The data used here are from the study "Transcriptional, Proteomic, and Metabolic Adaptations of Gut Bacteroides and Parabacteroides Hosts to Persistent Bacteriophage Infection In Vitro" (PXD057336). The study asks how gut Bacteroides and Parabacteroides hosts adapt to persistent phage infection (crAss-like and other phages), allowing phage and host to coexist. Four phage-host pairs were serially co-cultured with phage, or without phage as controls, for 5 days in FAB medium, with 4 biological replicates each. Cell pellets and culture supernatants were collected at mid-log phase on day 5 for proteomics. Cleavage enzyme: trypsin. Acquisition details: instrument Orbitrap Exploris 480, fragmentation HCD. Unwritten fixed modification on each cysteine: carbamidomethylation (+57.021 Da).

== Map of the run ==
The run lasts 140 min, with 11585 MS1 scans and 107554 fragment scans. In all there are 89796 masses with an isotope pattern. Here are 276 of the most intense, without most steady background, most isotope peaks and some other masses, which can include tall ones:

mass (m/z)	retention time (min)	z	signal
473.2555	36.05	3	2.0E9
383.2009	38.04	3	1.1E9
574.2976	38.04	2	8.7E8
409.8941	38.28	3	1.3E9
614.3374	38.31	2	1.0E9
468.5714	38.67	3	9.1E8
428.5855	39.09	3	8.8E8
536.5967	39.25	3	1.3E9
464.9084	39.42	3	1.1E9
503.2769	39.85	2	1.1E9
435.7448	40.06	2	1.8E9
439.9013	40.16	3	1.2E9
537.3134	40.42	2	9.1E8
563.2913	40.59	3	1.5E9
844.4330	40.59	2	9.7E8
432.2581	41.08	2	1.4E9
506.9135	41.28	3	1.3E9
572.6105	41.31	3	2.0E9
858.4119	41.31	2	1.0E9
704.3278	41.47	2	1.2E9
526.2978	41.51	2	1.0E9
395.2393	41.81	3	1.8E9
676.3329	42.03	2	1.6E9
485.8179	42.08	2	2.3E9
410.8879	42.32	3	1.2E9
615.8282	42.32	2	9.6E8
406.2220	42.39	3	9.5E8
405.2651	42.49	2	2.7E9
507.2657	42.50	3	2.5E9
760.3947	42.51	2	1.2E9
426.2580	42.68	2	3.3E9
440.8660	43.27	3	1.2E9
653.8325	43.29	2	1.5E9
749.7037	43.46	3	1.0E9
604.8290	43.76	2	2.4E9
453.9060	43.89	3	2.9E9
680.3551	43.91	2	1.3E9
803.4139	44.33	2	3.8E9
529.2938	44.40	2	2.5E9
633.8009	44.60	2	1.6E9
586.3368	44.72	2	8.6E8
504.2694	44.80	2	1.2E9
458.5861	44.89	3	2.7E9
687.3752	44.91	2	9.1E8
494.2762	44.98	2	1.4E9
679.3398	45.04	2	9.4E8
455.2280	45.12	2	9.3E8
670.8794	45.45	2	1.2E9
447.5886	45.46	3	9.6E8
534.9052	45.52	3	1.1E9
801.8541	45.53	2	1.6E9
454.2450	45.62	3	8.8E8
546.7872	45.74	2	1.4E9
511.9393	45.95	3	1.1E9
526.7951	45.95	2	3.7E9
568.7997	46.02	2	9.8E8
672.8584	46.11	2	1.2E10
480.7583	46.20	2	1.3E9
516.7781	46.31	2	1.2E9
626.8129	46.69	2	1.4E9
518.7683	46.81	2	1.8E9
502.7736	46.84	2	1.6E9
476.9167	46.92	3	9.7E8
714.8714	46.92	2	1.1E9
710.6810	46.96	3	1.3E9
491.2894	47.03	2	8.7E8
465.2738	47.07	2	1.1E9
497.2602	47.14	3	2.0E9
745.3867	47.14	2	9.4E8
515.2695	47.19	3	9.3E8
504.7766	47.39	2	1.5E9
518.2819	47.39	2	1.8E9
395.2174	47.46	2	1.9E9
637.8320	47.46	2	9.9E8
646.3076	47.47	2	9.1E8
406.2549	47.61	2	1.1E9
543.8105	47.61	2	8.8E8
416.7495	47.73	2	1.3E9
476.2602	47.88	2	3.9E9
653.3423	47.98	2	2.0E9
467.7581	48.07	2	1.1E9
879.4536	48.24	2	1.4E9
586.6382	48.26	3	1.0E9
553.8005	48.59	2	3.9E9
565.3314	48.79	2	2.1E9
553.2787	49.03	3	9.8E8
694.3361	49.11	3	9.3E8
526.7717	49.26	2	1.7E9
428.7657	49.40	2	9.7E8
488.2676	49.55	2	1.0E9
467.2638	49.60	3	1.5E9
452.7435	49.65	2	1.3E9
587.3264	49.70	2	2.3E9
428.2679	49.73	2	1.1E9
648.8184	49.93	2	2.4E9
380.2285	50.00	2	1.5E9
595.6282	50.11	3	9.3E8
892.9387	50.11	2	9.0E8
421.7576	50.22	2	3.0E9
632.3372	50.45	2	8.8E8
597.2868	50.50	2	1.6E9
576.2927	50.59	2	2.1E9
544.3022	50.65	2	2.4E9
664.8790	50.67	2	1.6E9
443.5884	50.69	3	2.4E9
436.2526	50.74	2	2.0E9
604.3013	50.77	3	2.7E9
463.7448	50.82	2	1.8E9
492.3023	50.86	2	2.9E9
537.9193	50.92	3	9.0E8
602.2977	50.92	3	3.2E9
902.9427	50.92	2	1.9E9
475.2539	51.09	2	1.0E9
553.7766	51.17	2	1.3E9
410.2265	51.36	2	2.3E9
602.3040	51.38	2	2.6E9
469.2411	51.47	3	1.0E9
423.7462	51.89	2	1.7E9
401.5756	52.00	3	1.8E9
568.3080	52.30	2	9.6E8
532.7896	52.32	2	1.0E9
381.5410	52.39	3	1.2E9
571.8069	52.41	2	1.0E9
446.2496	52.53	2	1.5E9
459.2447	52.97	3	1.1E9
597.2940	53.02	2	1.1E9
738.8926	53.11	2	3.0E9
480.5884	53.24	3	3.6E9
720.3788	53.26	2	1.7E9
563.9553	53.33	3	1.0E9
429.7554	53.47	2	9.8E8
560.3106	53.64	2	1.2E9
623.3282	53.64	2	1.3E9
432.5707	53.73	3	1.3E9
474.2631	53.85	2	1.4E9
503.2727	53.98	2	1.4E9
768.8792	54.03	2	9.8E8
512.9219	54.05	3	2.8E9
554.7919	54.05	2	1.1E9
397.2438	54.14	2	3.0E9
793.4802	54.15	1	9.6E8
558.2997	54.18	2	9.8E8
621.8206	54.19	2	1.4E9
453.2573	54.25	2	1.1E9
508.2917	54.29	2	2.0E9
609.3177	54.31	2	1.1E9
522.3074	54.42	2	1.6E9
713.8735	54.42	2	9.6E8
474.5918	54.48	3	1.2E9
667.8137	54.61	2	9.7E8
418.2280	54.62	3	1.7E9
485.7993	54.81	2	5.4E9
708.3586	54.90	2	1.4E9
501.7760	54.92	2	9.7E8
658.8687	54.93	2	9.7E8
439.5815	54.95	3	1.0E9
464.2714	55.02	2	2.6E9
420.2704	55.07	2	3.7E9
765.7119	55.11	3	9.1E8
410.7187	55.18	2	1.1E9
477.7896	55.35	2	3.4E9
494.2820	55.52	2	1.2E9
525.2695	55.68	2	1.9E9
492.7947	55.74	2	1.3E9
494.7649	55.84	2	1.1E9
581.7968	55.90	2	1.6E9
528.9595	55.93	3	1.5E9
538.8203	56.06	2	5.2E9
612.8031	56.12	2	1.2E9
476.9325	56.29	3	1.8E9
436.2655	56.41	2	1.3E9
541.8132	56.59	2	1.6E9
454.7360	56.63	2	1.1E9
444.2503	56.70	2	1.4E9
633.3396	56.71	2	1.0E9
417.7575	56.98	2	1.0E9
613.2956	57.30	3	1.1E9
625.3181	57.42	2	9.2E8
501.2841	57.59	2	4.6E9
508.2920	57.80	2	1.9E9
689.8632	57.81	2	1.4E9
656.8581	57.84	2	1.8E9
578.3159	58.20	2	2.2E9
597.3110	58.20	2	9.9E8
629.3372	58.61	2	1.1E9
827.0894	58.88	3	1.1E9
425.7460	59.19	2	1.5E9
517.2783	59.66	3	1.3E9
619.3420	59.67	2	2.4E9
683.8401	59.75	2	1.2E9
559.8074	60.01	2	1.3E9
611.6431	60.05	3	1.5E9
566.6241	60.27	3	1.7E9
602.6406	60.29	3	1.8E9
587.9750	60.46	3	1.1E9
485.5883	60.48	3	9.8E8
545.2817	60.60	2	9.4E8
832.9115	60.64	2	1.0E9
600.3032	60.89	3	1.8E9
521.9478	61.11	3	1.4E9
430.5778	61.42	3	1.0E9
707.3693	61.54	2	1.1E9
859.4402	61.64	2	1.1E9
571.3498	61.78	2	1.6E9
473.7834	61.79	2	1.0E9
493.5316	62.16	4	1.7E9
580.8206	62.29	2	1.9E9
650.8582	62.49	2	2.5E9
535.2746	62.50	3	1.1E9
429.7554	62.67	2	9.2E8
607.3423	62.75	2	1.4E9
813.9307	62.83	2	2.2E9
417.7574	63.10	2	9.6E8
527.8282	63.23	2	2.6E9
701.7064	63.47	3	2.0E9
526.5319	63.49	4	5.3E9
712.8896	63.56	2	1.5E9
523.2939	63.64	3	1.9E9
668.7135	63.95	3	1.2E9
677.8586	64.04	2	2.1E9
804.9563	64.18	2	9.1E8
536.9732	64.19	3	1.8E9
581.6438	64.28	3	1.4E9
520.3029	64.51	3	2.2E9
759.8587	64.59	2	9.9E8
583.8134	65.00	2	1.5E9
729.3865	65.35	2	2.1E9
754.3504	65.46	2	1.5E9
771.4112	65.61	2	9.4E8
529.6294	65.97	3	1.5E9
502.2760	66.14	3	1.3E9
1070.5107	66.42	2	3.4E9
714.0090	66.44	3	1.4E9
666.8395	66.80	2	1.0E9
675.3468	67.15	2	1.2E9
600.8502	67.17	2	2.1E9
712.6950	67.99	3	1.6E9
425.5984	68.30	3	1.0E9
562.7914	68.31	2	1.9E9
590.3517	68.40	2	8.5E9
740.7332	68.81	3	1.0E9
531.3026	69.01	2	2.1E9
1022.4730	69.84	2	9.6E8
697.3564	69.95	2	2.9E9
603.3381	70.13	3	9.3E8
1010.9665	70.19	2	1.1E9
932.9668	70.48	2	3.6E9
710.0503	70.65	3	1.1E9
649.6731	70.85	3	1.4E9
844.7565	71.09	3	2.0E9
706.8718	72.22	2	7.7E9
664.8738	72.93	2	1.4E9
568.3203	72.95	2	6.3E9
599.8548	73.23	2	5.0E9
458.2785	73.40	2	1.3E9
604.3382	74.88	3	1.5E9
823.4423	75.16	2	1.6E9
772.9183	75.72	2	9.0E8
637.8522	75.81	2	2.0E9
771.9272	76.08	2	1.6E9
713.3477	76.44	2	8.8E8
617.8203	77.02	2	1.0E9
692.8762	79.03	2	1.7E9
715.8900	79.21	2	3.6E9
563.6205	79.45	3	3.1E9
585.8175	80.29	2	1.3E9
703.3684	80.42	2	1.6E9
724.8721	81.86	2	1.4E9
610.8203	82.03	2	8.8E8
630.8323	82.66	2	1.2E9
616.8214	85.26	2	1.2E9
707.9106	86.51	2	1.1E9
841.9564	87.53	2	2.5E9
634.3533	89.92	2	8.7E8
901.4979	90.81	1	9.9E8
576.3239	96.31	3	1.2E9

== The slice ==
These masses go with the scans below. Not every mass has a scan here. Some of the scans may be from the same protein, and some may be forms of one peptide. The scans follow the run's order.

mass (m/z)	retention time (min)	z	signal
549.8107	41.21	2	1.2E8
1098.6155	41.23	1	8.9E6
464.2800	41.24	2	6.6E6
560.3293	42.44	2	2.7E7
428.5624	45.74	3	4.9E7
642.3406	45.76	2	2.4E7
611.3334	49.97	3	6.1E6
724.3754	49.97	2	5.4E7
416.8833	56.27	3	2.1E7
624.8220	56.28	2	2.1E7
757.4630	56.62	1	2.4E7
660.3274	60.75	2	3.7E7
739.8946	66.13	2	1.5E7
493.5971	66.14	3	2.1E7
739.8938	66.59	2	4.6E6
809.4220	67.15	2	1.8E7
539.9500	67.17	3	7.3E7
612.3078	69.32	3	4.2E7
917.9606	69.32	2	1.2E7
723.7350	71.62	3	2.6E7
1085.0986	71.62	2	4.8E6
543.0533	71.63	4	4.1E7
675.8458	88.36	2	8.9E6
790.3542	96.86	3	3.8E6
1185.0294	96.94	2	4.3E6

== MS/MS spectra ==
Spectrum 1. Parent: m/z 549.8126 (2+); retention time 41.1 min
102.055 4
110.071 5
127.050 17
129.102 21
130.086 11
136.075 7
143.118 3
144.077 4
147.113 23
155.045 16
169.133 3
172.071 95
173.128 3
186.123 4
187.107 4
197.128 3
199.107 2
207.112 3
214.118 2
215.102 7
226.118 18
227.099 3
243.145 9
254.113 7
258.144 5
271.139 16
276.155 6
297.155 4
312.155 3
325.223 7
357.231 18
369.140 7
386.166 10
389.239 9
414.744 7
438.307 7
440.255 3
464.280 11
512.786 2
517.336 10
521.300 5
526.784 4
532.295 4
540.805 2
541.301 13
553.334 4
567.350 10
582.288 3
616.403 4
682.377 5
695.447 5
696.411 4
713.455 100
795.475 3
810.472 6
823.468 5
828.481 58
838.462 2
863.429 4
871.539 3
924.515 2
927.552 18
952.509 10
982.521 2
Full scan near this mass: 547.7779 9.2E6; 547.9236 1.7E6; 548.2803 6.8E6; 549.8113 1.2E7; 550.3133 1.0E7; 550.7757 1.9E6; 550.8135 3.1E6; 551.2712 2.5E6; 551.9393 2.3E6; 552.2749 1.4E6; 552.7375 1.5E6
Leading candidate: GNVDPVKLEK
Probability: 99%
Peak annotations: 147.113: y1+; 276.155: y2+; 389.239: y3+; 517.336: y4+; 616.403: y5+; 713.455: y6+; 357.231: y6++; 828.481: y7+; 414.744: y7++; 927.552: y8+; 464.280: y8++; 521.300: y9++; 172.071: b2+; 271.139: b3+; 386.166: b4+; 582.288: b6+; 823.468: b8+; 952.509: b9+; 129.102: y1-H2O+; 130.086: y1-NH3+; 258.144: y2-H2O+; 695.447: y6-H2O+; 810.472: y7-H2O+; 512.786: y9-NH3++; 155.045: b2-NH3+; 254.113: b3-NH3+; 369.140: b4-NH3+; 144.077: a2+; 243.145: a3+; 795.475: a8+; 924.515: a9+; 540.805: precursor-H2O++; 541.301: precursor-NH3++; 169.133: internal-PV-CO; 186.123: internal-NV-CO; 187.107: internal-VD-CO; 197.128: internal-PV; 214.118: internal-NV; 215.102: internal-VD; 312.155: internal-VDP; 325.223: internal-PVK; 438.307: internal-PVKL; 567.350: internal-PVKLE; 102.055: immonium E

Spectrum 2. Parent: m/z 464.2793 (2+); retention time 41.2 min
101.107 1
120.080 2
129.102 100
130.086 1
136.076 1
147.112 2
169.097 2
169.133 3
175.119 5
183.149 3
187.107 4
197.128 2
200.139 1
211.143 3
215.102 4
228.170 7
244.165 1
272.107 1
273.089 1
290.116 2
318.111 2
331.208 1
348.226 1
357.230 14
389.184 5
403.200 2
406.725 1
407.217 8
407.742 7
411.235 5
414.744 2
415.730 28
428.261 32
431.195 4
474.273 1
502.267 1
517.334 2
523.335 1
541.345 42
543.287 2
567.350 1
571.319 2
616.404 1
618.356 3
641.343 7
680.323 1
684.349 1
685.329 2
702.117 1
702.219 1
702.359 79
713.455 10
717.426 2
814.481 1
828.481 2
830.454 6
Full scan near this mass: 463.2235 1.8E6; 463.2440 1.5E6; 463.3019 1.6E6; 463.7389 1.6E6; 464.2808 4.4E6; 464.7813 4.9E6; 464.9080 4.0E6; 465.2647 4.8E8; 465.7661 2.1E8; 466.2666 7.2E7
Relative to scan 1, the neutral mass is about 171.07 Da lighter. The two peak together, so the shorter may have broken off the longer in the ion source. The peaks in common include scan 1's y1+, y4+, y5+, y6+, y6++, y7+ and y7++. Shifted by that mass: that scan's b4+ to 215.102 (b2+ here).
Leading candidate: VDPVKLEK
Probability: 85%
Peak annotations: 147.112: y1+; 517.334: y4+; 616.404: y5+; 713.455: y6+; 357.230: y6++; 828.481: y7+; 414.744: y7++; 215.102: b2+; 129.102: y1-H2O+; 130.086: y1-NH3+; 348.226: y6-H2O++; 187.107: a2+; 101.107: immonium K

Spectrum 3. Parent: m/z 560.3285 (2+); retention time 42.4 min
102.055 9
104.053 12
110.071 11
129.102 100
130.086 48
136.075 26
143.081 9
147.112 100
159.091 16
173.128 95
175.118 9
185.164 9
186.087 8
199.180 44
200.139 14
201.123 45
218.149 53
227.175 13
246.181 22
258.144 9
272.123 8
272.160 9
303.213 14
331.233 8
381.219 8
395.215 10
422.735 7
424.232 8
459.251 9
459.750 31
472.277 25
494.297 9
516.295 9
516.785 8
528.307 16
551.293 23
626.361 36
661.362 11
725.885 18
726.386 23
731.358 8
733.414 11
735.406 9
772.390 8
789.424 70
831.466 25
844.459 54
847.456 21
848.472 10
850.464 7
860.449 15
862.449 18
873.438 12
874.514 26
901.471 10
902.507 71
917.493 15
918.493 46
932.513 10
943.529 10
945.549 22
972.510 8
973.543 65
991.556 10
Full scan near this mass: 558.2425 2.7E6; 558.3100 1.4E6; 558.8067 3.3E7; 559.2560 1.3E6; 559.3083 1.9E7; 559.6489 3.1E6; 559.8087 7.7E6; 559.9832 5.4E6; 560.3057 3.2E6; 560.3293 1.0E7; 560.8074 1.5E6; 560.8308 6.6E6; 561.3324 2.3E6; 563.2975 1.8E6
Leading candidate: IRQVEYLAK
Probability: 99%
Peak annotations: 147.112: y1+; 218.149: y2+; 331.233: y3+; 494.297: y4+; 850.464: y7+; 626.361: b5+; 789.424: b6+; 395.215: b6++; 902.507: b7+; 973.543: b8+; 129.102: y1-H2O+; 130.086: y1-NH3+; 200.139: y2-H2O+; 201.123: y2-NH3+; 381.219: b3-NH3+; 772.390: b6-NH3+; 874.514: a7+; 945.549: a8+; 102.055: immonium E; 136.075: immonium Y

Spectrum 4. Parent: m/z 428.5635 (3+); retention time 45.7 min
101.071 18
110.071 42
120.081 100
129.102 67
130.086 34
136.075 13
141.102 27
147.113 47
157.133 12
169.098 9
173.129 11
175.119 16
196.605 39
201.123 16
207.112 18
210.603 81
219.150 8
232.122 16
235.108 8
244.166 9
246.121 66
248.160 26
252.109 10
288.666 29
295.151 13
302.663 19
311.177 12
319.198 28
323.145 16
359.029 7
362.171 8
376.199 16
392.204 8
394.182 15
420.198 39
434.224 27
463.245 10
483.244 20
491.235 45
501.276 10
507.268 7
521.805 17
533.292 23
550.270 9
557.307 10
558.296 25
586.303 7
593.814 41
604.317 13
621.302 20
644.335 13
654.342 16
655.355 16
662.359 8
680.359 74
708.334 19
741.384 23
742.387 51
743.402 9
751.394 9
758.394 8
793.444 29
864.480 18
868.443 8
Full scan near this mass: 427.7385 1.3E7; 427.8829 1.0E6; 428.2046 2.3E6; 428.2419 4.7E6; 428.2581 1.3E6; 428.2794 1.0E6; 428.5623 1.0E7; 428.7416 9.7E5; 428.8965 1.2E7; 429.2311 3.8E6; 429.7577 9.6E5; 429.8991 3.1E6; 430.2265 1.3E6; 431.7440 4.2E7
Leading candidate: PAGGHAIFVDATK
Probability: 99%
Peak annotations: 147.113: y1+; 248.160: y2+; 319.198: y3+; 434.224: y4+; 533.292: y5+; 680.359: y6+; 793.444: y7+; 864.480: y8+; 501.276: y9++; 558.296: y11++; 593.814: y12++; 169.098: b2+; 420.198: b5+; 210.603: b5++; 491.235: b6+; 246.121: b6++; 604.317: b7+; 302.663: b7++; 751.394: b8+; 376.199: b8++; 483.244: b10++; 129.102: y1-H2O+; 130.086: y1-NH3+; 586.303: b7-H2O+; 141.102: a2+; 392.204: a5+; 252.109: internal-GGH; 323.145: internal-AGGH; 362.171: internal-FVD; 110.071: immonium H; 120.081: immonium F

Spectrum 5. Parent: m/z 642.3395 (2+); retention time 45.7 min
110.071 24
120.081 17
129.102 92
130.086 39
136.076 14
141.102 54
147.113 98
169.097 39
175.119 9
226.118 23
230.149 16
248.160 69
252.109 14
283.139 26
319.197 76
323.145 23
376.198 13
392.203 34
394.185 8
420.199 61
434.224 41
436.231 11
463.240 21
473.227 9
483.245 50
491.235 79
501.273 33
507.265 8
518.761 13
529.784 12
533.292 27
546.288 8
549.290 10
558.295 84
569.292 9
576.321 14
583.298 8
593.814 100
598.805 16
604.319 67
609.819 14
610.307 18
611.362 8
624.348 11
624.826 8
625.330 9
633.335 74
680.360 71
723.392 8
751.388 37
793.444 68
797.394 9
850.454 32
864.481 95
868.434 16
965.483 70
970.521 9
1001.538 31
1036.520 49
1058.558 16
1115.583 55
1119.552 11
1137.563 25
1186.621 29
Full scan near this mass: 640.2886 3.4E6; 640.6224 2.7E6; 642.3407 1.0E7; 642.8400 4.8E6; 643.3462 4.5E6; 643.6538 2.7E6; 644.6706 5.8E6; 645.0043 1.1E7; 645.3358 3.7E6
The same neutral mass as scan 4, in a different charge state and at about the same time. Shared peaks include scan 4's y4+, y5+, y6+, y7+, y8+, y9++, y11++ and y12++.
Leading candidate: PAGGHAIFVDATK
Probability: 99%
Peak annotations: 147.113: y1+; 248.160: y2+; 319.197: y3+; 434.224: y4+; 533.292: y5+; 680.360: y6+; 793.444: y7+; 864.481: y8+; 1001.538: y9+; 501.273: y9++; 1058.558: y10+; 529.784: y10++; 1115.583: y11+; 558.295: y11++; 1186.621: y12+; 593.814: y12++; 169.097: b2+; 226.118: b3+; 283.139: b4+; 420.199: b5+; 491.235: b6+; 604.319: b7+; 751.388: b8+; 376.198: b8++; 850.454: b9+; 965.483: b10+; 483.245: b10++; 1036.520: b11+; 518.761: b11++; 1137.563: b12+; 569.292: b12++; 129.102: y1-H2O+; 130.086: y1-NH3+; 230.149: y2-H2O+; 549.290: y11-H2O++; 473.227: b6-H2O+; 1119.552: b12-H2O+; 141.102: a2+; 392.203: a5+; 463.240: a6+; 576.321: a7+; 723.392: a8+; 633.335: precursor-H2O++; 252.109: internal-GGH; 323.145: internal-AGGH; 110.071: immonium H; 120.081: immonium F

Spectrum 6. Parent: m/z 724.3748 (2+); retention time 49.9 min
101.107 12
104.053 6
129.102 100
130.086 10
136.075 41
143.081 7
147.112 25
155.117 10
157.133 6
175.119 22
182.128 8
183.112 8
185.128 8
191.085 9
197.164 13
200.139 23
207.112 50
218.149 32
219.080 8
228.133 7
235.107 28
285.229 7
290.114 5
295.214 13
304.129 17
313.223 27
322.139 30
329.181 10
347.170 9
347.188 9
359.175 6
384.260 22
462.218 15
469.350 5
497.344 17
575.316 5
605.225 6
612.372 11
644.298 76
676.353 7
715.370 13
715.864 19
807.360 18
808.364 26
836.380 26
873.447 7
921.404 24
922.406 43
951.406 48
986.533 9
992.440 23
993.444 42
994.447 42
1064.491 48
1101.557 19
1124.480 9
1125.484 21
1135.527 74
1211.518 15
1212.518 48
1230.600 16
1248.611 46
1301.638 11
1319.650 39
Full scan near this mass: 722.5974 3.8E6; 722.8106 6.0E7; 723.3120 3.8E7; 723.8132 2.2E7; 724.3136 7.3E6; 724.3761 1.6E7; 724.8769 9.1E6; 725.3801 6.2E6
Leading candidate: KAIALDCTIDEAK
Probability: 99%
Peak annotations: 147.112: y1+; 218.149: y2+; 347.188: y3+; 462.218: y4+; 676.353: y6+; 836.380: y7+; 951.406: y8+; 1064.491: y9+; 1135.527: y10+; 1248.611: y11+; 1319.650: y12+; 200.139: b2+; 313.223: b3+; 384.260: b4+; 497.344: b5+; 612.372: b6+; 873.447: b8+; 986.533: b9+; 1101.557: b10+; 1230.600: b11+; 1301.638: b12+; 129.102: y1-H2O+; 130.086: y1-NH3+; 329.181: y3-H2O+; 182.128: b2-H2O+; 183.112: b2-NH3+; 295.214: b3-H2O+; 101.107: a1+; 285.229: a3+; 469.350: a5+; 715.370: precursor-H2O++; 715.864: precursor-NH3++; 157.133: internal-AI-CO; 185.128: internal-AI
Probable co-eluting peptide: AYSMANYPAEGDR (2+), giving 175.119: y1+; 235.107: b2+; 322.139: b3+; 644.298: y6+; 807.360: y7+; 921.404: y8+; 992.440: y9+

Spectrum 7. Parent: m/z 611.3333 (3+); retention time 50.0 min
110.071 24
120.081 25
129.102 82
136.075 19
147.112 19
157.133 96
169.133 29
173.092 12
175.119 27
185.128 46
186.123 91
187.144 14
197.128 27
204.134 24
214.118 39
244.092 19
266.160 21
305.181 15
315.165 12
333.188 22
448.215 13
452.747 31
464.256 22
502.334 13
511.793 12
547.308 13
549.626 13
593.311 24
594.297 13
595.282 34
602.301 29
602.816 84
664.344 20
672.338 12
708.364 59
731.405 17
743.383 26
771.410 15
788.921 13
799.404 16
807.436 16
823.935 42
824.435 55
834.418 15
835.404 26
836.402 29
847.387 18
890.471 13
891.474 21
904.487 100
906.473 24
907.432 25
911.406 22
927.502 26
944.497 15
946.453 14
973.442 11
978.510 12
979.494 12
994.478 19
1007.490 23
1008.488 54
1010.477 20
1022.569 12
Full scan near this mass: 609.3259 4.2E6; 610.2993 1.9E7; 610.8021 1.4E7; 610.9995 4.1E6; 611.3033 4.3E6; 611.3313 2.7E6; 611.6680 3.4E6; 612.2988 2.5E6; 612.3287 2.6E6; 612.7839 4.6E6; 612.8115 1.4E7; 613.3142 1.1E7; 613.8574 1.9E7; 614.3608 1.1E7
Leading candidate: ALADKYHKPVLFDSAR isolated at M+1
Probability: 99%
Peak annotations: 175.119: y1+; 333.188: y3+; 448.215: y4+; 595.282: y5+; 708.364: y6+; 807.436: y7+; 904.487: y8+; 452.747: y8++; 823.935: y14++; 549.626: y14+++; 185.128: b2+; 799.404: b7+; 927.502: b8+; 464.256: b8++; 157.133: a2+; 771.410: a7+; 315.165: internal-ADK; 110.071: immonium H; 120.081: immonium F; 136.075: immonium Y; 824.435: y14++ isotope

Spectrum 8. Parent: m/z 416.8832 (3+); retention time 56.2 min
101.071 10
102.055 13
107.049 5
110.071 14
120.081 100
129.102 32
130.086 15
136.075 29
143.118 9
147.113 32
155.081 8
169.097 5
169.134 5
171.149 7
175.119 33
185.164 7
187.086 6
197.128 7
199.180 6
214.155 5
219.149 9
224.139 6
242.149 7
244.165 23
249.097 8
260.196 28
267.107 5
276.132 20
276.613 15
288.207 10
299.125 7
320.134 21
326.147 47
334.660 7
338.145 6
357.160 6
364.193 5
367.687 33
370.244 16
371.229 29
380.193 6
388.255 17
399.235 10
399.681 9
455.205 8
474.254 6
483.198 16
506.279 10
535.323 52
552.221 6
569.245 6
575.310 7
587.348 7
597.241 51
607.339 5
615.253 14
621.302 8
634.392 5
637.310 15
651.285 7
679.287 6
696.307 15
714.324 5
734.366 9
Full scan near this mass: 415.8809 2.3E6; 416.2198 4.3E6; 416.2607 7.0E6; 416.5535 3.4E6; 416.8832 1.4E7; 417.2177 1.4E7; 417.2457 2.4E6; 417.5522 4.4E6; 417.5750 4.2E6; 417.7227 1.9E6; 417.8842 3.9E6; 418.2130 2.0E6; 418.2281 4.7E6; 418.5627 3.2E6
Leading candidate: EAHYNVFQLK
Probability: 98%
Peak annotations: 147.113: y1+; 260.196: y2+; 388.255: y3+; 535.323: y4+; 634.392: y5+; 338.145: b3+; 615.253: b5+; 714.324: b6+; 129.102: y1-H2O+; 130.086: y1-NH3+; 370.244: y3-H2O+; 371.229: y3-NH3+; 320.134: b3-H2O+; 483.198: b4-H2O+; 597.241: b5-H2O+; 299.125: b5-H2O++; 696.307: b6-H2O+; 102.055: a1+; 214.155: internal-QL-CO; 242.149: internal-QL; 276.132: internal-FQ; 101.071: immonium Q; 110.071: immonium H; 120.081: immonium F; 136.075: immonium Y

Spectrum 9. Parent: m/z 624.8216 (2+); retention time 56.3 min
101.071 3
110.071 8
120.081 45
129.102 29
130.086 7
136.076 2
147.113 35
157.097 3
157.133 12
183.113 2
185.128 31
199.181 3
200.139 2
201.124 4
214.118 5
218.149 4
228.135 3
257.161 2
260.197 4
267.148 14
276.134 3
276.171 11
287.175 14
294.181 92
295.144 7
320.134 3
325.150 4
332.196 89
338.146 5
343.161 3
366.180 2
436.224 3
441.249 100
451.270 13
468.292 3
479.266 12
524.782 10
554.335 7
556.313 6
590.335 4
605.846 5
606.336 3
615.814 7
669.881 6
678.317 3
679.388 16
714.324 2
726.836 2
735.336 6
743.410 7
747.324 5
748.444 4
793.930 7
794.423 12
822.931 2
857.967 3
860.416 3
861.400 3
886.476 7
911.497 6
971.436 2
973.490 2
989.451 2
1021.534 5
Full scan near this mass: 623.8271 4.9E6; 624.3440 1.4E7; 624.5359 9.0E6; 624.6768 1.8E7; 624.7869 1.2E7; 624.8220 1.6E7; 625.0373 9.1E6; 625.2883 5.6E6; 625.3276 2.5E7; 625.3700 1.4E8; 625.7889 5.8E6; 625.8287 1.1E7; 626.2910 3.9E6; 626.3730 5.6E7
Same neutral mass as scan 8, in a different charge state and at about the same time. The peaks in common include that scan's b3+, b6+, y1+ and y2+.
Leading candidate: EAHYNVFQLK
Probability: 99%
Peak annotations: 147.113: y1+; 260.197: y2+; 911.497: y7+; 524.782: y8++; 338.146: b3+; 714.324: b6+; 989.451: b8+; 129.102: y1-H2O+; 130.086: y1-NH3+; 320.134: b3-H2O+; 971.436: b8-H2O+; 615.814: precursor-H2O++; 101.071: immonium Q; 110.071: immonium H; 120.081: immonium F; 136.076: immonium Y
Probable co-eluting peptide: AGVDIDM[Oxidation]TKRK (2+), giving 228.135: b3+; 343.161: b4+; 679.388: y5+; 794.423: y6+

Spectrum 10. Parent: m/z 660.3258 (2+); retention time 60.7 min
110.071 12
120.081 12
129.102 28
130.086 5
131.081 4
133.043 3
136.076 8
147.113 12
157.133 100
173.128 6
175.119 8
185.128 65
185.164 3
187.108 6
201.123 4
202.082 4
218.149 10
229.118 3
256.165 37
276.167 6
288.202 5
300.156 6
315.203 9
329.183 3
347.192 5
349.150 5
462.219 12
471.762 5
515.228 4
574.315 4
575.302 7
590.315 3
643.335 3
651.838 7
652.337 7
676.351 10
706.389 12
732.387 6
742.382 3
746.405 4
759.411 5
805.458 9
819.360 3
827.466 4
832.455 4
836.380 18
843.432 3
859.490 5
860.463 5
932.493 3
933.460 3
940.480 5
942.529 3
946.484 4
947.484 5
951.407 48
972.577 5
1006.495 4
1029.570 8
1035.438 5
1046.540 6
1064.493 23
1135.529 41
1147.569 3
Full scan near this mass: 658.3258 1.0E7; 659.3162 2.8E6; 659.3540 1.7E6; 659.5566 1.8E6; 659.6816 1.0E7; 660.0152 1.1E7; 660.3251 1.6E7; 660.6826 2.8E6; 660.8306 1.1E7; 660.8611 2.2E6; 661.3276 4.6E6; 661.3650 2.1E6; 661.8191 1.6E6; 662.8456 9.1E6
Relative to scan 6, the neutral mass is about 128.10 Da lighter. Shared peaks include scan 6's y2+, y3+, y4+, y6+, y7+, y8+, y9+ and y10+. Moved by the same mass: that scan's b3+ to 185.128 (b2+ here), b4+ to 256.165 (b3+ here).
Leading candidate: AIALDCTIDEAK
Probability: 99%
Peak annotations: 147.113: y1+; 218.149: y2+; 347.192: y3+; 462.219: y4+; 575.302: y5+; 676.351: y6+; 836.380: y7+; 951.407: y8+; 1064.493: y9+; 1135.529: y10+; 185.128: b2+; 256.165: b3+; 129.102: y1-H2O+; 130.086: y1-NH3+; 201.123: y2-NH3+; 329.183: y3-H2O+; 819.360: y7-NH3+; 157.133: a2+; 229.118: internal-LD; 300.156: internal-ALD; 133.043: immonium C(cam)
Probable co-eluting peptide: NSFLLDKIDQK (2+), giving 202.082: b2+; 349.150: b3+; 746.405: y6+; 859.490: y7+; 972.577: y8+

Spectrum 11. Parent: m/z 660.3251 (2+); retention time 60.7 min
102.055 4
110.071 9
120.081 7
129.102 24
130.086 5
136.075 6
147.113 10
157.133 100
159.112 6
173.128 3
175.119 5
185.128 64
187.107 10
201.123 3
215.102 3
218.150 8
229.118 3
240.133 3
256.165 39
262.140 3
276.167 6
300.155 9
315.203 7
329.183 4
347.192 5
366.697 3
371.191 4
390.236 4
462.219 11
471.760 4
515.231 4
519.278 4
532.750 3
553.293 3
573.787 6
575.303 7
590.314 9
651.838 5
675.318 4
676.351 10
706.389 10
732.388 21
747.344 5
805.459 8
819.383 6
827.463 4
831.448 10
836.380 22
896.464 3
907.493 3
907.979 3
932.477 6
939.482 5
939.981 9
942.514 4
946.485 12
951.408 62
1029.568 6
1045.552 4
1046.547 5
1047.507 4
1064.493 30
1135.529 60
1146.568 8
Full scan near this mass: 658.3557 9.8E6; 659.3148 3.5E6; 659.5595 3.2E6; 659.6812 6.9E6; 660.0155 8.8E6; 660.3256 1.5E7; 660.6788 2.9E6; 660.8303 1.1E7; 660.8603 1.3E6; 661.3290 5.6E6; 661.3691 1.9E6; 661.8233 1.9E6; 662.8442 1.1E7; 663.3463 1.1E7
Same precursor as scan 10 and at about the same time. The peaks in common include scan 10's y3+, y4+, y5+, y6+, y7+, y8+, y9+ and y10+.
Leading candidate: AIALDCTIDEAK
Probability: 99%
Peak annotations: 147.113: y1+; 218.150: y2+; 347.192: y3+; 462.219: y4+; 575.303: y5+; 676.351: y6+; 836.380: y7+; 951.408: y8+; 1064.493: y9+; 532.750: y9++; 1135.529: y10+; 185.128: b2+; 256.165: b3+; 129.102: y1-H2O+; 130.086: y1-NH3+; 201.123: y2-NH3+; 329.183: y3-H2O+; 157.133: a2+; 229.118: internal-LD; 300.155: internal-ALD; 102.055: immonium E
Probable co-eluting peptide: VSEM[Oxidation]IDKLVDVAAAEKDK (3+), giving 187.107: b2+; 262.140: y2+; 390.236: y3+; 519.278: y4+; 590.314: y5+; 732.388: y7+; 932.477: b8+; 946.485: y9+; 1045.552: y10+; 1146.568: b10+

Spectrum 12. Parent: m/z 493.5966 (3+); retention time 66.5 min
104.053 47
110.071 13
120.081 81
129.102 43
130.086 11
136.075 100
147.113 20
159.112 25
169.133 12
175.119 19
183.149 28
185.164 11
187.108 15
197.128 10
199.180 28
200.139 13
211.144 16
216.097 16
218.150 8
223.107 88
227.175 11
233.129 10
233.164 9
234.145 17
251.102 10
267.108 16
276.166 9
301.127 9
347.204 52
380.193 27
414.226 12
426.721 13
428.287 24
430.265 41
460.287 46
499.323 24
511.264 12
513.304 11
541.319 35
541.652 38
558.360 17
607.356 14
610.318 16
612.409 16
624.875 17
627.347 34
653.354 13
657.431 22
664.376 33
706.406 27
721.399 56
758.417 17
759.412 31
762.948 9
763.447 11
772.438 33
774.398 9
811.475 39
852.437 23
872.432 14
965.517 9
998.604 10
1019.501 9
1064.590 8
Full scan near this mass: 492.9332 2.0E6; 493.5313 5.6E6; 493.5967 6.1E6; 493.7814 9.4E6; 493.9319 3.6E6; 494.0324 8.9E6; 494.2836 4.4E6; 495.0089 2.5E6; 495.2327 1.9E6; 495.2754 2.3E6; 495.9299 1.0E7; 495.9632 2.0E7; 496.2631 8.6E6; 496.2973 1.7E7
Leading candidate: KDGIVNMGGFIATR
Probability: 99%
Peak annotations: 175.119: y1+; 276.166: y2+; 347.204: y3+; 460.287: y4+; 607.356: y5+; 664.376: y6+; 721.399: y7+; 852.437: y8+; 426.721: y8++; 513.304: b5+; 627.347: b6+; 872.432: b9+; 1019.501: b10+; 610.318: b6-NH3+; 104.053: immonium M; 120.081: immonium F
Probable co-eluting peptide: VSYPIYHINNIVKPVSK (4+), giving 147.113: y1+; 187.108: b2+; 234.145: y2+; 430.265: y4+; 558.360: y5+; 657.431: y6+; 998.604: y9+

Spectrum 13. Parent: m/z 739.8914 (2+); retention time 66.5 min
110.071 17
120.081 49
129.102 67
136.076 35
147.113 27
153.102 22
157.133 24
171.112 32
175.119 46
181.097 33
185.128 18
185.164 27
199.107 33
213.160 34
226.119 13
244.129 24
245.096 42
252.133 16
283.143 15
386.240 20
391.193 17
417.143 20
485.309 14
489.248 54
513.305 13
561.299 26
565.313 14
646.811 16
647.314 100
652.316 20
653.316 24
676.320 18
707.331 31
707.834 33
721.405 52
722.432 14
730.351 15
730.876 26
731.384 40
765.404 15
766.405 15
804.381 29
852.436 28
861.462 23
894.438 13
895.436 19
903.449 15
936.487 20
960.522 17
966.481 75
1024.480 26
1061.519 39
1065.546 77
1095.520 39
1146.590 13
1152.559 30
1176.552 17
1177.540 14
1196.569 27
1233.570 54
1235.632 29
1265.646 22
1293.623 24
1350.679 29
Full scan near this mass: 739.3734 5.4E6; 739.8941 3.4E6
The same neutral mass as scan 12, at another charge and at about the same time. The peaks in common include scan 12's b5+, y1+, y7+ and y8+.
Leading candidate: KDGIVNMGGFIATR
Probability: 99%
Peak annotations: 175.119: y1+; 721.405: y7+; 852.436: y8+; 966.481: y9+; 1065.546: y10+; 1235.632: y12+; 1350.679: y13+; 244.129: b2+; 513.305: b5+; 226.119: b2-H2O+; 283.143: b3-H2O+; 485.309: a5+; 730.876: precursor-H2O++; 731.384: precursor-NH3++; 120.081: immonium F

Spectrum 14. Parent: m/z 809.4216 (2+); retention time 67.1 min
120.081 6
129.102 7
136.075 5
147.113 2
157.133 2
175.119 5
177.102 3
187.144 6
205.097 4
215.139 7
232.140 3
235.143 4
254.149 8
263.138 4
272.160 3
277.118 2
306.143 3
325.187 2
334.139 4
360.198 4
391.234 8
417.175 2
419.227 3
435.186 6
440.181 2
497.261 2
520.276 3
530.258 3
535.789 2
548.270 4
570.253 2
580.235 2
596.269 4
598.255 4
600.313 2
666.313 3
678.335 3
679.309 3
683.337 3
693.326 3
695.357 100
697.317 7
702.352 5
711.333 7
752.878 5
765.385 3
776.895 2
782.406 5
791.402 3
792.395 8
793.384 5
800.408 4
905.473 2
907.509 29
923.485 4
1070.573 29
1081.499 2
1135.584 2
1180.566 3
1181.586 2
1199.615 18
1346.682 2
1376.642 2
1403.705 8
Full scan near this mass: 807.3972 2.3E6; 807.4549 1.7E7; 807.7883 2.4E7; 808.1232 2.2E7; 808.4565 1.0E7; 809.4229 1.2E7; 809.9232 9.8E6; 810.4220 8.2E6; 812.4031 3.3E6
Leading candidate: LTGFEYVIPTHQGR
Probability: 99%
Peak annotations: 175.119: y1+; 232.140: y2+; 360.198: y3+; 497.261: y4+; 695.357: y6+; 907.509: y8+; 1070.573: y9+; 535.789: y9++; 1199.615: y10+; 600.313: y10++; 1346.682: y11+; 1403.705: y12+; 702.352: y12++; 752.878: y13++; 215.139: b2+; 272.160: b3+; 419.227: b4+; 548.270: b5+; 711.333: b6+; 923.485: b8+; 678.335: y6-NH3+; 254.149: b3-H2O+; 530.258: b5-H2O+; 693.326: b6-H2O+; 792.395: b7-H2O+; 905.473: b8-H2O+; 187.144: a2+; 391.234: a4+; 520.276: a5+; 683.337: a6+; 800.408: precursor-H2O++; 177.102: internal-GF-CO; 205.097: internal-GF; 235.143: internal-YV-CO; 263.138: internal-YV; 277.118: internal-FE; 306.143: internal-TGF; 334.139: internal-GFE; 435.186: internal-TGFE; 440.181: internal-FEY; 120.081: immonium F; 136.075: immonium Y

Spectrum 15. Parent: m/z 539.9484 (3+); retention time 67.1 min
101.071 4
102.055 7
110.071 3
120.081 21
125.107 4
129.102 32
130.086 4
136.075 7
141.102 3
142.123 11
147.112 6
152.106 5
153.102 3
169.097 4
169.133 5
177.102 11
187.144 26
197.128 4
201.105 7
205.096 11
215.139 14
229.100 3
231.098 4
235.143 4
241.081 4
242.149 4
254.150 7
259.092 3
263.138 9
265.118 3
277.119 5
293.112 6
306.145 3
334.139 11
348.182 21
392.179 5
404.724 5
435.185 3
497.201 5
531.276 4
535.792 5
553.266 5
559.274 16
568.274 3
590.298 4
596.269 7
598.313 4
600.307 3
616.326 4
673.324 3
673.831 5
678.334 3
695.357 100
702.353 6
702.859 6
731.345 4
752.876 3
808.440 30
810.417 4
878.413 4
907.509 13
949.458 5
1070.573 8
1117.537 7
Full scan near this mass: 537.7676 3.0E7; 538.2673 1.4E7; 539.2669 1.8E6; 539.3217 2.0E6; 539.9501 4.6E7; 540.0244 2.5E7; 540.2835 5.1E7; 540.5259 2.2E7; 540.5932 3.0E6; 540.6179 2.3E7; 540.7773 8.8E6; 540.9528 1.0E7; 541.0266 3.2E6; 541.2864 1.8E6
Same neutral mass as scan 14, in a different charge state and at about the same time. Shared peaks include scan 14's b2+, y6+, y8+, y9+, y9++, y10++, y12++ and y13++.
Leading candidate: LTGFEYVIPTHQGR
Probability: 99%
Peak annotations: 695.357: y6+; 348.182: y6++; 808.440: y7+; 404.724: y7++; 907.509: y8+; 1070.573: y9+; 535.792: y9++; 600.307: y10++; 702.353: y12++; 752.876: y13++; 215.139: b2+; 678.334: y6-NH3+; 197.128: b2-H2O+; 254.150: b3-H2O+; 187.144: a2+; 177.102: internal-GF-CO; 205.096: internal-GF; 235.143: internal-YV-CO; 263.138: internal-YV; 265.118: internal-EY-CO; 277.119: internal-FE; 293.112: internal-EY; 306.145: internal-TGF; 334.139: internal-GFE; 392.179: internal-EYV; 435.185: internal-TGFE; 497.201: internal-GFEY; 101.071: immonium Q; 102.055: immonium E; 110.071: immonium H; 120.081: immonium F; 136.075: immonium Y; 702.859: y12++ isotope

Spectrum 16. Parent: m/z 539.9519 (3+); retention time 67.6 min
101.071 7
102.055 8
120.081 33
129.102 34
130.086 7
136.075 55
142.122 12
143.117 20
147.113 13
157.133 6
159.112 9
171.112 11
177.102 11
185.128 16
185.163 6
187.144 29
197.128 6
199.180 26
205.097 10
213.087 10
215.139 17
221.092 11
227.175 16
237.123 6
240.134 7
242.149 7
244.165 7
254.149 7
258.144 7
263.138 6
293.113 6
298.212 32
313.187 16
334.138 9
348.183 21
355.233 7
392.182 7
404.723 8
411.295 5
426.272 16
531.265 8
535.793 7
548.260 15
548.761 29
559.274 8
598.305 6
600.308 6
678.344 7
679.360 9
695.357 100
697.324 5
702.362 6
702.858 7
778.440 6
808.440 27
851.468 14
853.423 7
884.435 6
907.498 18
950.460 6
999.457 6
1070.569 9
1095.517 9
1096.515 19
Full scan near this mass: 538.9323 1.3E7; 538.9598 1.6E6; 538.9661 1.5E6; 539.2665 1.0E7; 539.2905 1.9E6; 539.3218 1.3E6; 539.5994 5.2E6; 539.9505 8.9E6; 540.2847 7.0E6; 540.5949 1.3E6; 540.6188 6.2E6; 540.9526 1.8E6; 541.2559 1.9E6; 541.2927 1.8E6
Same neutral mass as scan 14, at another charge and at about the same time. Recurring here: scan 14's b2+, y6+, y8+, y9+, y9++, y10++ and y12++.
Leading candidate: LTGFEYVIPTHQGR
Probability: 99%
Peak annotations: 598.305: y5+; 695.357: y6+; 348.183: y6++; 808.440: y7+; 404.723: y7++; 907.498: y8+; 1070.569: y9+; 535.793: y9++; 600.308: y10++; 702.362: y12++; 215.139: b2+; 197.128: b2-H2O+; 254.149: b3-H2O+; 187.144: a2+; 244.165: a3+; 177.102: internal-GF-CO; 205.097: internal-GF; 263.138: internal-YV; 293.113: internal-EY; 334.138: internal-GFE; 392.182: internal-EYV; 101.071: immonium Q; 102.055: immonium E; 120.081: immonium F; 136.075: immonium Y; 702.858: y12++ isotope

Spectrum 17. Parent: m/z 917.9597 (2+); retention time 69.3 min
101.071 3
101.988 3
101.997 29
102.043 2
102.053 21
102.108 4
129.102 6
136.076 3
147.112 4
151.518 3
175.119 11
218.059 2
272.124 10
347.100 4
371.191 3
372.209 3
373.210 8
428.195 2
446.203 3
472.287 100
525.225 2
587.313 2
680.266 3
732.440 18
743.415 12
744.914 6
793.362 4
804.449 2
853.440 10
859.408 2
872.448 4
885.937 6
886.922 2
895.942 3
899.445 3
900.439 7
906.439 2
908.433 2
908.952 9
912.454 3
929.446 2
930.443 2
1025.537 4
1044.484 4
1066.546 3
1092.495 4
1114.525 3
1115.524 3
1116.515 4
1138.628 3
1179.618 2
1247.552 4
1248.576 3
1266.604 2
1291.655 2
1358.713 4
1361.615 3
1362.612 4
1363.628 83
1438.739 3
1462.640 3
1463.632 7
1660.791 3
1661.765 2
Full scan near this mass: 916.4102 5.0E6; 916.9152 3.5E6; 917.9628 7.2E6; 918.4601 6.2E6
Leading candidate: GCEIGYILADRDPVTR
Probability: 99%
Peak annotations: 175.119: y1+; 472.287: y4+; 587.313: y5+; 743.415: y6+; 744.914: y13++; 218.059: b2+; 347.100: b3+; 680.266: b6+; 793.362: b7+; 906.439: b8+; 1092.495: b10+; 1363.628: b12+; 1660.791: b15+; 912.454: y8-NH3+; 1025.537: y9-NH3+; 1138.628: y10-NH3+; 1358.713: y12-NH3+; 908.952: precursor-H2O++; 136.076: immonium Y

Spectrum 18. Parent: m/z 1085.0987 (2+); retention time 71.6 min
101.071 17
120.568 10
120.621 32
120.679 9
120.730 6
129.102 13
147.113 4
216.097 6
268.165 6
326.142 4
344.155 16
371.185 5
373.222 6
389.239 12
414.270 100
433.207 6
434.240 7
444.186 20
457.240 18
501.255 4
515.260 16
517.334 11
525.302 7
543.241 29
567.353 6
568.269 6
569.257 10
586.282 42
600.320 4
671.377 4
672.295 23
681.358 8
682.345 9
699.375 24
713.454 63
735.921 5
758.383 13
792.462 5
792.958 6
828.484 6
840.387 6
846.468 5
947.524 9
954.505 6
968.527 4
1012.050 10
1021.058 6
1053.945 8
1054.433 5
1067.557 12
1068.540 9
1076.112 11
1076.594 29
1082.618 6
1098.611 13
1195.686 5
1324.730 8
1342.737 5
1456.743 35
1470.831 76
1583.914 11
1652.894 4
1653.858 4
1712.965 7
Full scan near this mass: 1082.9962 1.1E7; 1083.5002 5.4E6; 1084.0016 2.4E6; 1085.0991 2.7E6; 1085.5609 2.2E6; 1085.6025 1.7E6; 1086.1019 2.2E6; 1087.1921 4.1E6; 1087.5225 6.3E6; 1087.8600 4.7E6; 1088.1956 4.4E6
Relative to scan 1, the neutral mass is about 1070.57 Da heavier. The peaks in common include scan 1's y1+, y3+, y4+, y6+ and y7+. Shifted by that mass: that scan's b4+ to 1456.743 (b13+ here).
Leading candidate: NTQLEIPFKGNVDPVKLEK
Probability: 99%
Peak annotations: 147.113: y1+; 389.239: y3+; 517.334: y4+; 713.454: y6+; 828.484: y7+; 1098.611: y10+; 1470.831: y13+; 735.921: y13++; 1583.914: y14+; 792.462: y14++; 1712.965: y15+; 216.097: b2+; 344.155: b3+; 457.240: b4+; 586.282: b5+; 699.375: b6+; 1456.743: b13+; 947.524: b17++; 1012.050: b18++; 129.102: y1-H2O+; 326.142: b3-H2O+; 568.269: b5-H2O+; 569.257: b5-NH3+; 681.358: b6-H2O+; 682.345: b6-NH3+; 671.377: a6+; 1076.594: precursor-NH3++; 373.222: internal-PFK; 567.353: internal-PVKLE; 101.071: immonium Q; 792.958: y14++ isotope

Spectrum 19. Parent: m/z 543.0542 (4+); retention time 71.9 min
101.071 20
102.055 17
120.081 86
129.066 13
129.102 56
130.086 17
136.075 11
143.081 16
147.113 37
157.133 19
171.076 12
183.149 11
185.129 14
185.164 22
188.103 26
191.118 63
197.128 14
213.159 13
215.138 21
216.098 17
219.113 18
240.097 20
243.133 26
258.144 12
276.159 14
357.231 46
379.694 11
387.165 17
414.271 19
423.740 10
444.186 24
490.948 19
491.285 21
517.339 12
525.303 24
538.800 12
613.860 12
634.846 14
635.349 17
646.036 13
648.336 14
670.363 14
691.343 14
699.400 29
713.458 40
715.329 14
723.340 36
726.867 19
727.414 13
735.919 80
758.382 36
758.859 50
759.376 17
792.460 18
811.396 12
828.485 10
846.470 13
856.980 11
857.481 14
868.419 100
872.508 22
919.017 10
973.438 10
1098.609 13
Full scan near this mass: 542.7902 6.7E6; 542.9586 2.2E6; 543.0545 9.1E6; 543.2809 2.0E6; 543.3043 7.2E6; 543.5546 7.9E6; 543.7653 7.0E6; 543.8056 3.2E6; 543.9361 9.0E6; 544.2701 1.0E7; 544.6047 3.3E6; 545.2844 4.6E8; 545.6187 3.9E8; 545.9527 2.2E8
Same neutral mass as scan 18, at another charge and at about the same time. Recurring here: that scan's b2+, y1+, y4+, y6+, y7+, y10+, y13++ and y14++.
Leading candidate: NTQLEIPFKGNVDPVKLEK
Probability: 99%
Peak annotations: 147.113: y1+; 276.159: y2+; 517.339: y4+; 713.458: y6+; 357.231: y6++; 828.485: y7+; 1098.609: y10+; 613.860: y11++; 735.919: y13++; 490.948: y13+++; 792.460: y14++; 856.980: y15++; 216.098: b2+; 129.102: y1-H2O+; 130.086: y1-NH3+; 258.144: y2-H2O+; 727.414: y13-NH3++; 188.103: a2+; 538.800: precursor-NH3++++; 101.071: immonium Q; 102.055: immonium E; 120.081: immonium F; 491.285: y13+++ isotope; 857.481: y15++ isotope

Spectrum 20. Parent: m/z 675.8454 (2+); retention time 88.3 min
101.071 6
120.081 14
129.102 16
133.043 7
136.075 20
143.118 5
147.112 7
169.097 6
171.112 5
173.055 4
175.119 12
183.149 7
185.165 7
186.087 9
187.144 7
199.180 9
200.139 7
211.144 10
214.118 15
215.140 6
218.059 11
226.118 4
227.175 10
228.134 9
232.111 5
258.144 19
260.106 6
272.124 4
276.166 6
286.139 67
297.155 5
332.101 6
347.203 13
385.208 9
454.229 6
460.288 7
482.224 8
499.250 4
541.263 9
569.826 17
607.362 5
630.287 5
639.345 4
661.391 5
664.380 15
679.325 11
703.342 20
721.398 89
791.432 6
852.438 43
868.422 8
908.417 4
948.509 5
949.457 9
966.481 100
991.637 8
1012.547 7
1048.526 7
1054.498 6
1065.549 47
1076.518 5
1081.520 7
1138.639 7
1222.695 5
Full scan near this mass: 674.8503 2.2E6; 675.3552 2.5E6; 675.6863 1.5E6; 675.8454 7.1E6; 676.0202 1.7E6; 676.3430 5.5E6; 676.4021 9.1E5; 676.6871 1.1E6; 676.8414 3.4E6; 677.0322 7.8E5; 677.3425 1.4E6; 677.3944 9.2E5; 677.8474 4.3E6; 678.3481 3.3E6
Relative to scan 12, the neutral mass is about 128.09 Da lighter. Shared peaks include scan 12's y1+, y2+, y3+, y4+, y6+, y7+ and y8+. Moved by the same mass: scan 12's b5+ to 385.208 (b4+ here), b6+ to 499.250 (b5+ here).
Leading candidate: DGIVNMGGFIATR
Probability: 99%
Peak annotations: 175.119: y1+; 276.166: y2+; 347.203: y3+; 460.288: y4+; 664.380: y6+; 721.398: y7+; 852.438: y8+; 966.481: y9+; 1065.549: y10+; 173.055: b2+; 286.139: b3+; 385.208: b4+; 499.250: b5+; 630.287: b6+; 949.457: y9-NH3+; 1048.526: y10-NH3+; 482.224: b5-NH3+; 258.144: a3+; 143.118: internal-GI-CO; 171.112: internal-GI; 214.118: internal-VN; 120.081: immonium F

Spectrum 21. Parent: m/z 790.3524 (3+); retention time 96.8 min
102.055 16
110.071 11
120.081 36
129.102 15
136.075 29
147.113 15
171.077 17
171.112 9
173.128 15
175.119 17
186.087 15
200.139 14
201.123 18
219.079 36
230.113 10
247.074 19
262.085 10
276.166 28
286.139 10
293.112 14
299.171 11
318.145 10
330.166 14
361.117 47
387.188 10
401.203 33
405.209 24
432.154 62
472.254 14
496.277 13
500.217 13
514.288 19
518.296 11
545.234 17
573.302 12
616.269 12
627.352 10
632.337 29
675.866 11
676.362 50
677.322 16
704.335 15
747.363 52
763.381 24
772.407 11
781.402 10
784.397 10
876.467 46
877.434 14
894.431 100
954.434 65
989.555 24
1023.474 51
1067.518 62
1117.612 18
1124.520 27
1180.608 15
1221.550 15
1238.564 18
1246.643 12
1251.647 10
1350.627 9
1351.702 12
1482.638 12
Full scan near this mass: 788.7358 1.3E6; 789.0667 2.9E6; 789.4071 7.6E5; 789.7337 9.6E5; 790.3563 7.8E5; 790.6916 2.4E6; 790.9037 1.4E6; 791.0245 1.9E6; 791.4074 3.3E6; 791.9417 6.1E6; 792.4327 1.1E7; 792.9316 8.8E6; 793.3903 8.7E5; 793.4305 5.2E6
Leading candidate: DMNALATGLDENTEFDNLETR
Probability: 99%
Peak annotations: 175.119: y1+; 276.166: y2+; 405.209: y3+; 518.296: y4+; 632.337: y5+; 747.363: y6+; 894.431: y7+; 1023.474: y8+; 1124.520: y9+; 1238.564: y10+; 1482.638: y12+; 247.074: b2+; 361.117: b3+; 432.154: b4+; 545.234: b5+; 616.269: b6+; 219.079: a2+; 171.112: internal-GL; 186.087: internal-NA; 230.113: internal-ATG; 286.139: internal-GLD; 299.171: internal-NAL; 387.188: internal-TGLD; 102.055: immonium E; 120.081: immonium F

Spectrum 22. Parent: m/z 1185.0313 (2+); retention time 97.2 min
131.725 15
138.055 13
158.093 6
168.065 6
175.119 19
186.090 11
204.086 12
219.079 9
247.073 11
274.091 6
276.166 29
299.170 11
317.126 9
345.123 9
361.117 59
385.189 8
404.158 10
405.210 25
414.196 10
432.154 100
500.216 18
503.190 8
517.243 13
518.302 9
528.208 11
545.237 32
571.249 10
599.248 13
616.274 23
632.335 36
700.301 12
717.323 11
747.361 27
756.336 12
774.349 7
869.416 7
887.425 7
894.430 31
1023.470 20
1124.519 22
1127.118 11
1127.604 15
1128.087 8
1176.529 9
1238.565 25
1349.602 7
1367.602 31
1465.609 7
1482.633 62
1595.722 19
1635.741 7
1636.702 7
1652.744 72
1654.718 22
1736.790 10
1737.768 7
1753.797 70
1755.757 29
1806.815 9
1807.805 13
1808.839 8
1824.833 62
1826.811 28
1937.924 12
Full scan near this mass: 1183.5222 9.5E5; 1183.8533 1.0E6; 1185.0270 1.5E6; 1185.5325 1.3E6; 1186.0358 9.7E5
The same neutral mass as scan 21, in a different charge state and at about the same time. Recurring here: scan 21's y3+, y5+, y6+, y7+, y8+, y9+, y10+ and y12+.
Leading candidate: DMNALATGLDENTEFDNLETR
Probability: 99%
Peak annotations: 175.119: y1+; 276.166: y2+; 405.210: y3+; 632.335: y5+; 747.361: y6+; 894.430: y7+; 1023.470: y8+; 1124.519: y9+; 1238.565: y10+; 1367.602: y11+; 1482.633: y12+; 1595.722: y13+; 1652.744: y14+; 1753.797: y15+; 1824.833: y16+; 1937.924: y17+; 247.073: b2+; 361.117: b3+; 432.154: b4+; 545.237: b5+; 616.274: b6+; 717.323: b7+; 774.349: b8+; 887.425: b9+; 158.093: y1-NH3+; 1349.602: y11-H2O+; 1465.609: y12-NH3+; 1806.815: y16-H2O+; 1807.805: y16-NH3+; 528.208: b5-NH3+; 599.248: b6-NH3+; 700.301: b7-NH3+; 756.336: b8-H2O+; 869.416: b9-H2O+; 219.079: a2+; 404.158: a4+; 517.243: a5+; 1176.529: precursor-NH3++; 299.170: internal-NAL; 317.126: internal-MNA

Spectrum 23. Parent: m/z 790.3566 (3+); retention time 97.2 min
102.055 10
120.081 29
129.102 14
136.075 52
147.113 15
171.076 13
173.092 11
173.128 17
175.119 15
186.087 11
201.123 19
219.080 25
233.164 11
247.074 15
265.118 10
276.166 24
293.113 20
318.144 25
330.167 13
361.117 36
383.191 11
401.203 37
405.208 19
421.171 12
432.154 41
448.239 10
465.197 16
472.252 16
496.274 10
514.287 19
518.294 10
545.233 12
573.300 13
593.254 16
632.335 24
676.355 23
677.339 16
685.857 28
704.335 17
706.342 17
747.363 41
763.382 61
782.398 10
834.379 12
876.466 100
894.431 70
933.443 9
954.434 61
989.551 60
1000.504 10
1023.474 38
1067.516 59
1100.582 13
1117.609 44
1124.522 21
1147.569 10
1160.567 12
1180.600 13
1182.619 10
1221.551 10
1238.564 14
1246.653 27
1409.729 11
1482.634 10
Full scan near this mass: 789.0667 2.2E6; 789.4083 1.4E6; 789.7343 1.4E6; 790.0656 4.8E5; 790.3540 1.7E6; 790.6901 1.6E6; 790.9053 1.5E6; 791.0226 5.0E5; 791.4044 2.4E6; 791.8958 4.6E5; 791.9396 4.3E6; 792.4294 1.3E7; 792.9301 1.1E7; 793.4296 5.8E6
Same neutral mass as scan 22, at another charge and at about the same time. Shared peaks include that scan's y3+, y5+, y6+, y7+, y8+, y9+, y10+ and y12+.
Leading candidate: DMNALATGLDENTEFDNLETR
Probability: 99%
Peak annotations: 175.119: y1+; 276.166: y2+; 405.208: y3+; 518.294: y4+; 632.335: y5+; 747.363: y6+; 894.431: y7+; 1023.474: y8+; 1124.522: y9+; 1238.564: y10+; 1482.634: y12+; 247.074: b2+; 361.117: b3+; 432.154: b4+; 545.233: b5+; 219.080: a2+; 102.055: immonium E; 120.081: immonium F

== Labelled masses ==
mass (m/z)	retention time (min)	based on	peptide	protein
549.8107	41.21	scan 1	GNVDPVKLEK	tpl
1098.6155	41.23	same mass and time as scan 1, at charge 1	GNVDPVKLEK	tpl
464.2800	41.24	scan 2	VDPVKLEK	tpl
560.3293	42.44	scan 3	IRQVEYLAK	tpl
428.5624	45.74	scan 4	PAGGHAIFVDATK	tpl
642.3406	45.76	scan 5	PAGGHAIFVDATK	tpl
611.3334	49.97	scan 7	ALADKYHKPVLFDSAR isolated at M+1	tpl
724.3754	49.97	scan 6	KAIALDCTIDEAK	tpl
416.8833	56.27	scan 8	EAHYNVFQLK	tpl
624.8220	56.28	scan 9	EAHYNVFQLK	tpl
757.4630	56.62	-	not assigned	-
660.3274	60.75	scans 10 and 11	AIALDCTIDEAK	tpl
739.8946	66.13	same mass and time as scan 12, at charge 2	KDGIVNMGGFIATR	tpl
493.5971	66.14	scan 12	KDGIVNMGGFIATR	tpl
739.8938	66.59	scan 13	KDGIVNMGGFIATR	tpl
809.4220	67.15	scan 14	LTGFEYVIPTHQGR	tpl
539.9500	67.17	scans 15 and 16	LTGFEYVIPTHQGR	tpl
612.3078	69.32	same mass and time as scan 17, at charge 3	GCEIGYILADRDPVTR	tpl
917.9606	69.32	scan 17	GCEIGYILADRDPVTR	tpl
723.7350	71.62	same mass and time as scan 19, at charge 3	NTQLEIPFKGNVDPVKLEK	tpl
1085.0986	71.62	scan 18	NTQLEIPFKGNVDPVKLEK	tpl
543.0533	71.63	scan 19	NTQLEIPFKGNVDPVKLEK	tpl
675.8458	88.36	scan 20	DGIVNMGGFIATR	tpl
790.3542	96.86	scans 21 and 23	DMNALATGLDENTEFDNLETR	tpl
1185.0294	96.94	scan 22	DMNALATGLDENTEFDNLETR	tpl

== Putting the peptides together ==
- Scans 1, 2, 3, 4, 5, 6, 7, 8, 9, 10, 11, 12, 13, 14, 15, 16, 17, 18, 19, 20, 21, 22 and 23: 14 peptides of Tyrosine phenol-lyase (tpl, A0A6N2T0D5, Bacteroides intestinalis). These scans cover residues 31-40, 88-101, 135-166, 202-217, 257-270, 298-327, 339-351 and 378-393 of its 457 residues.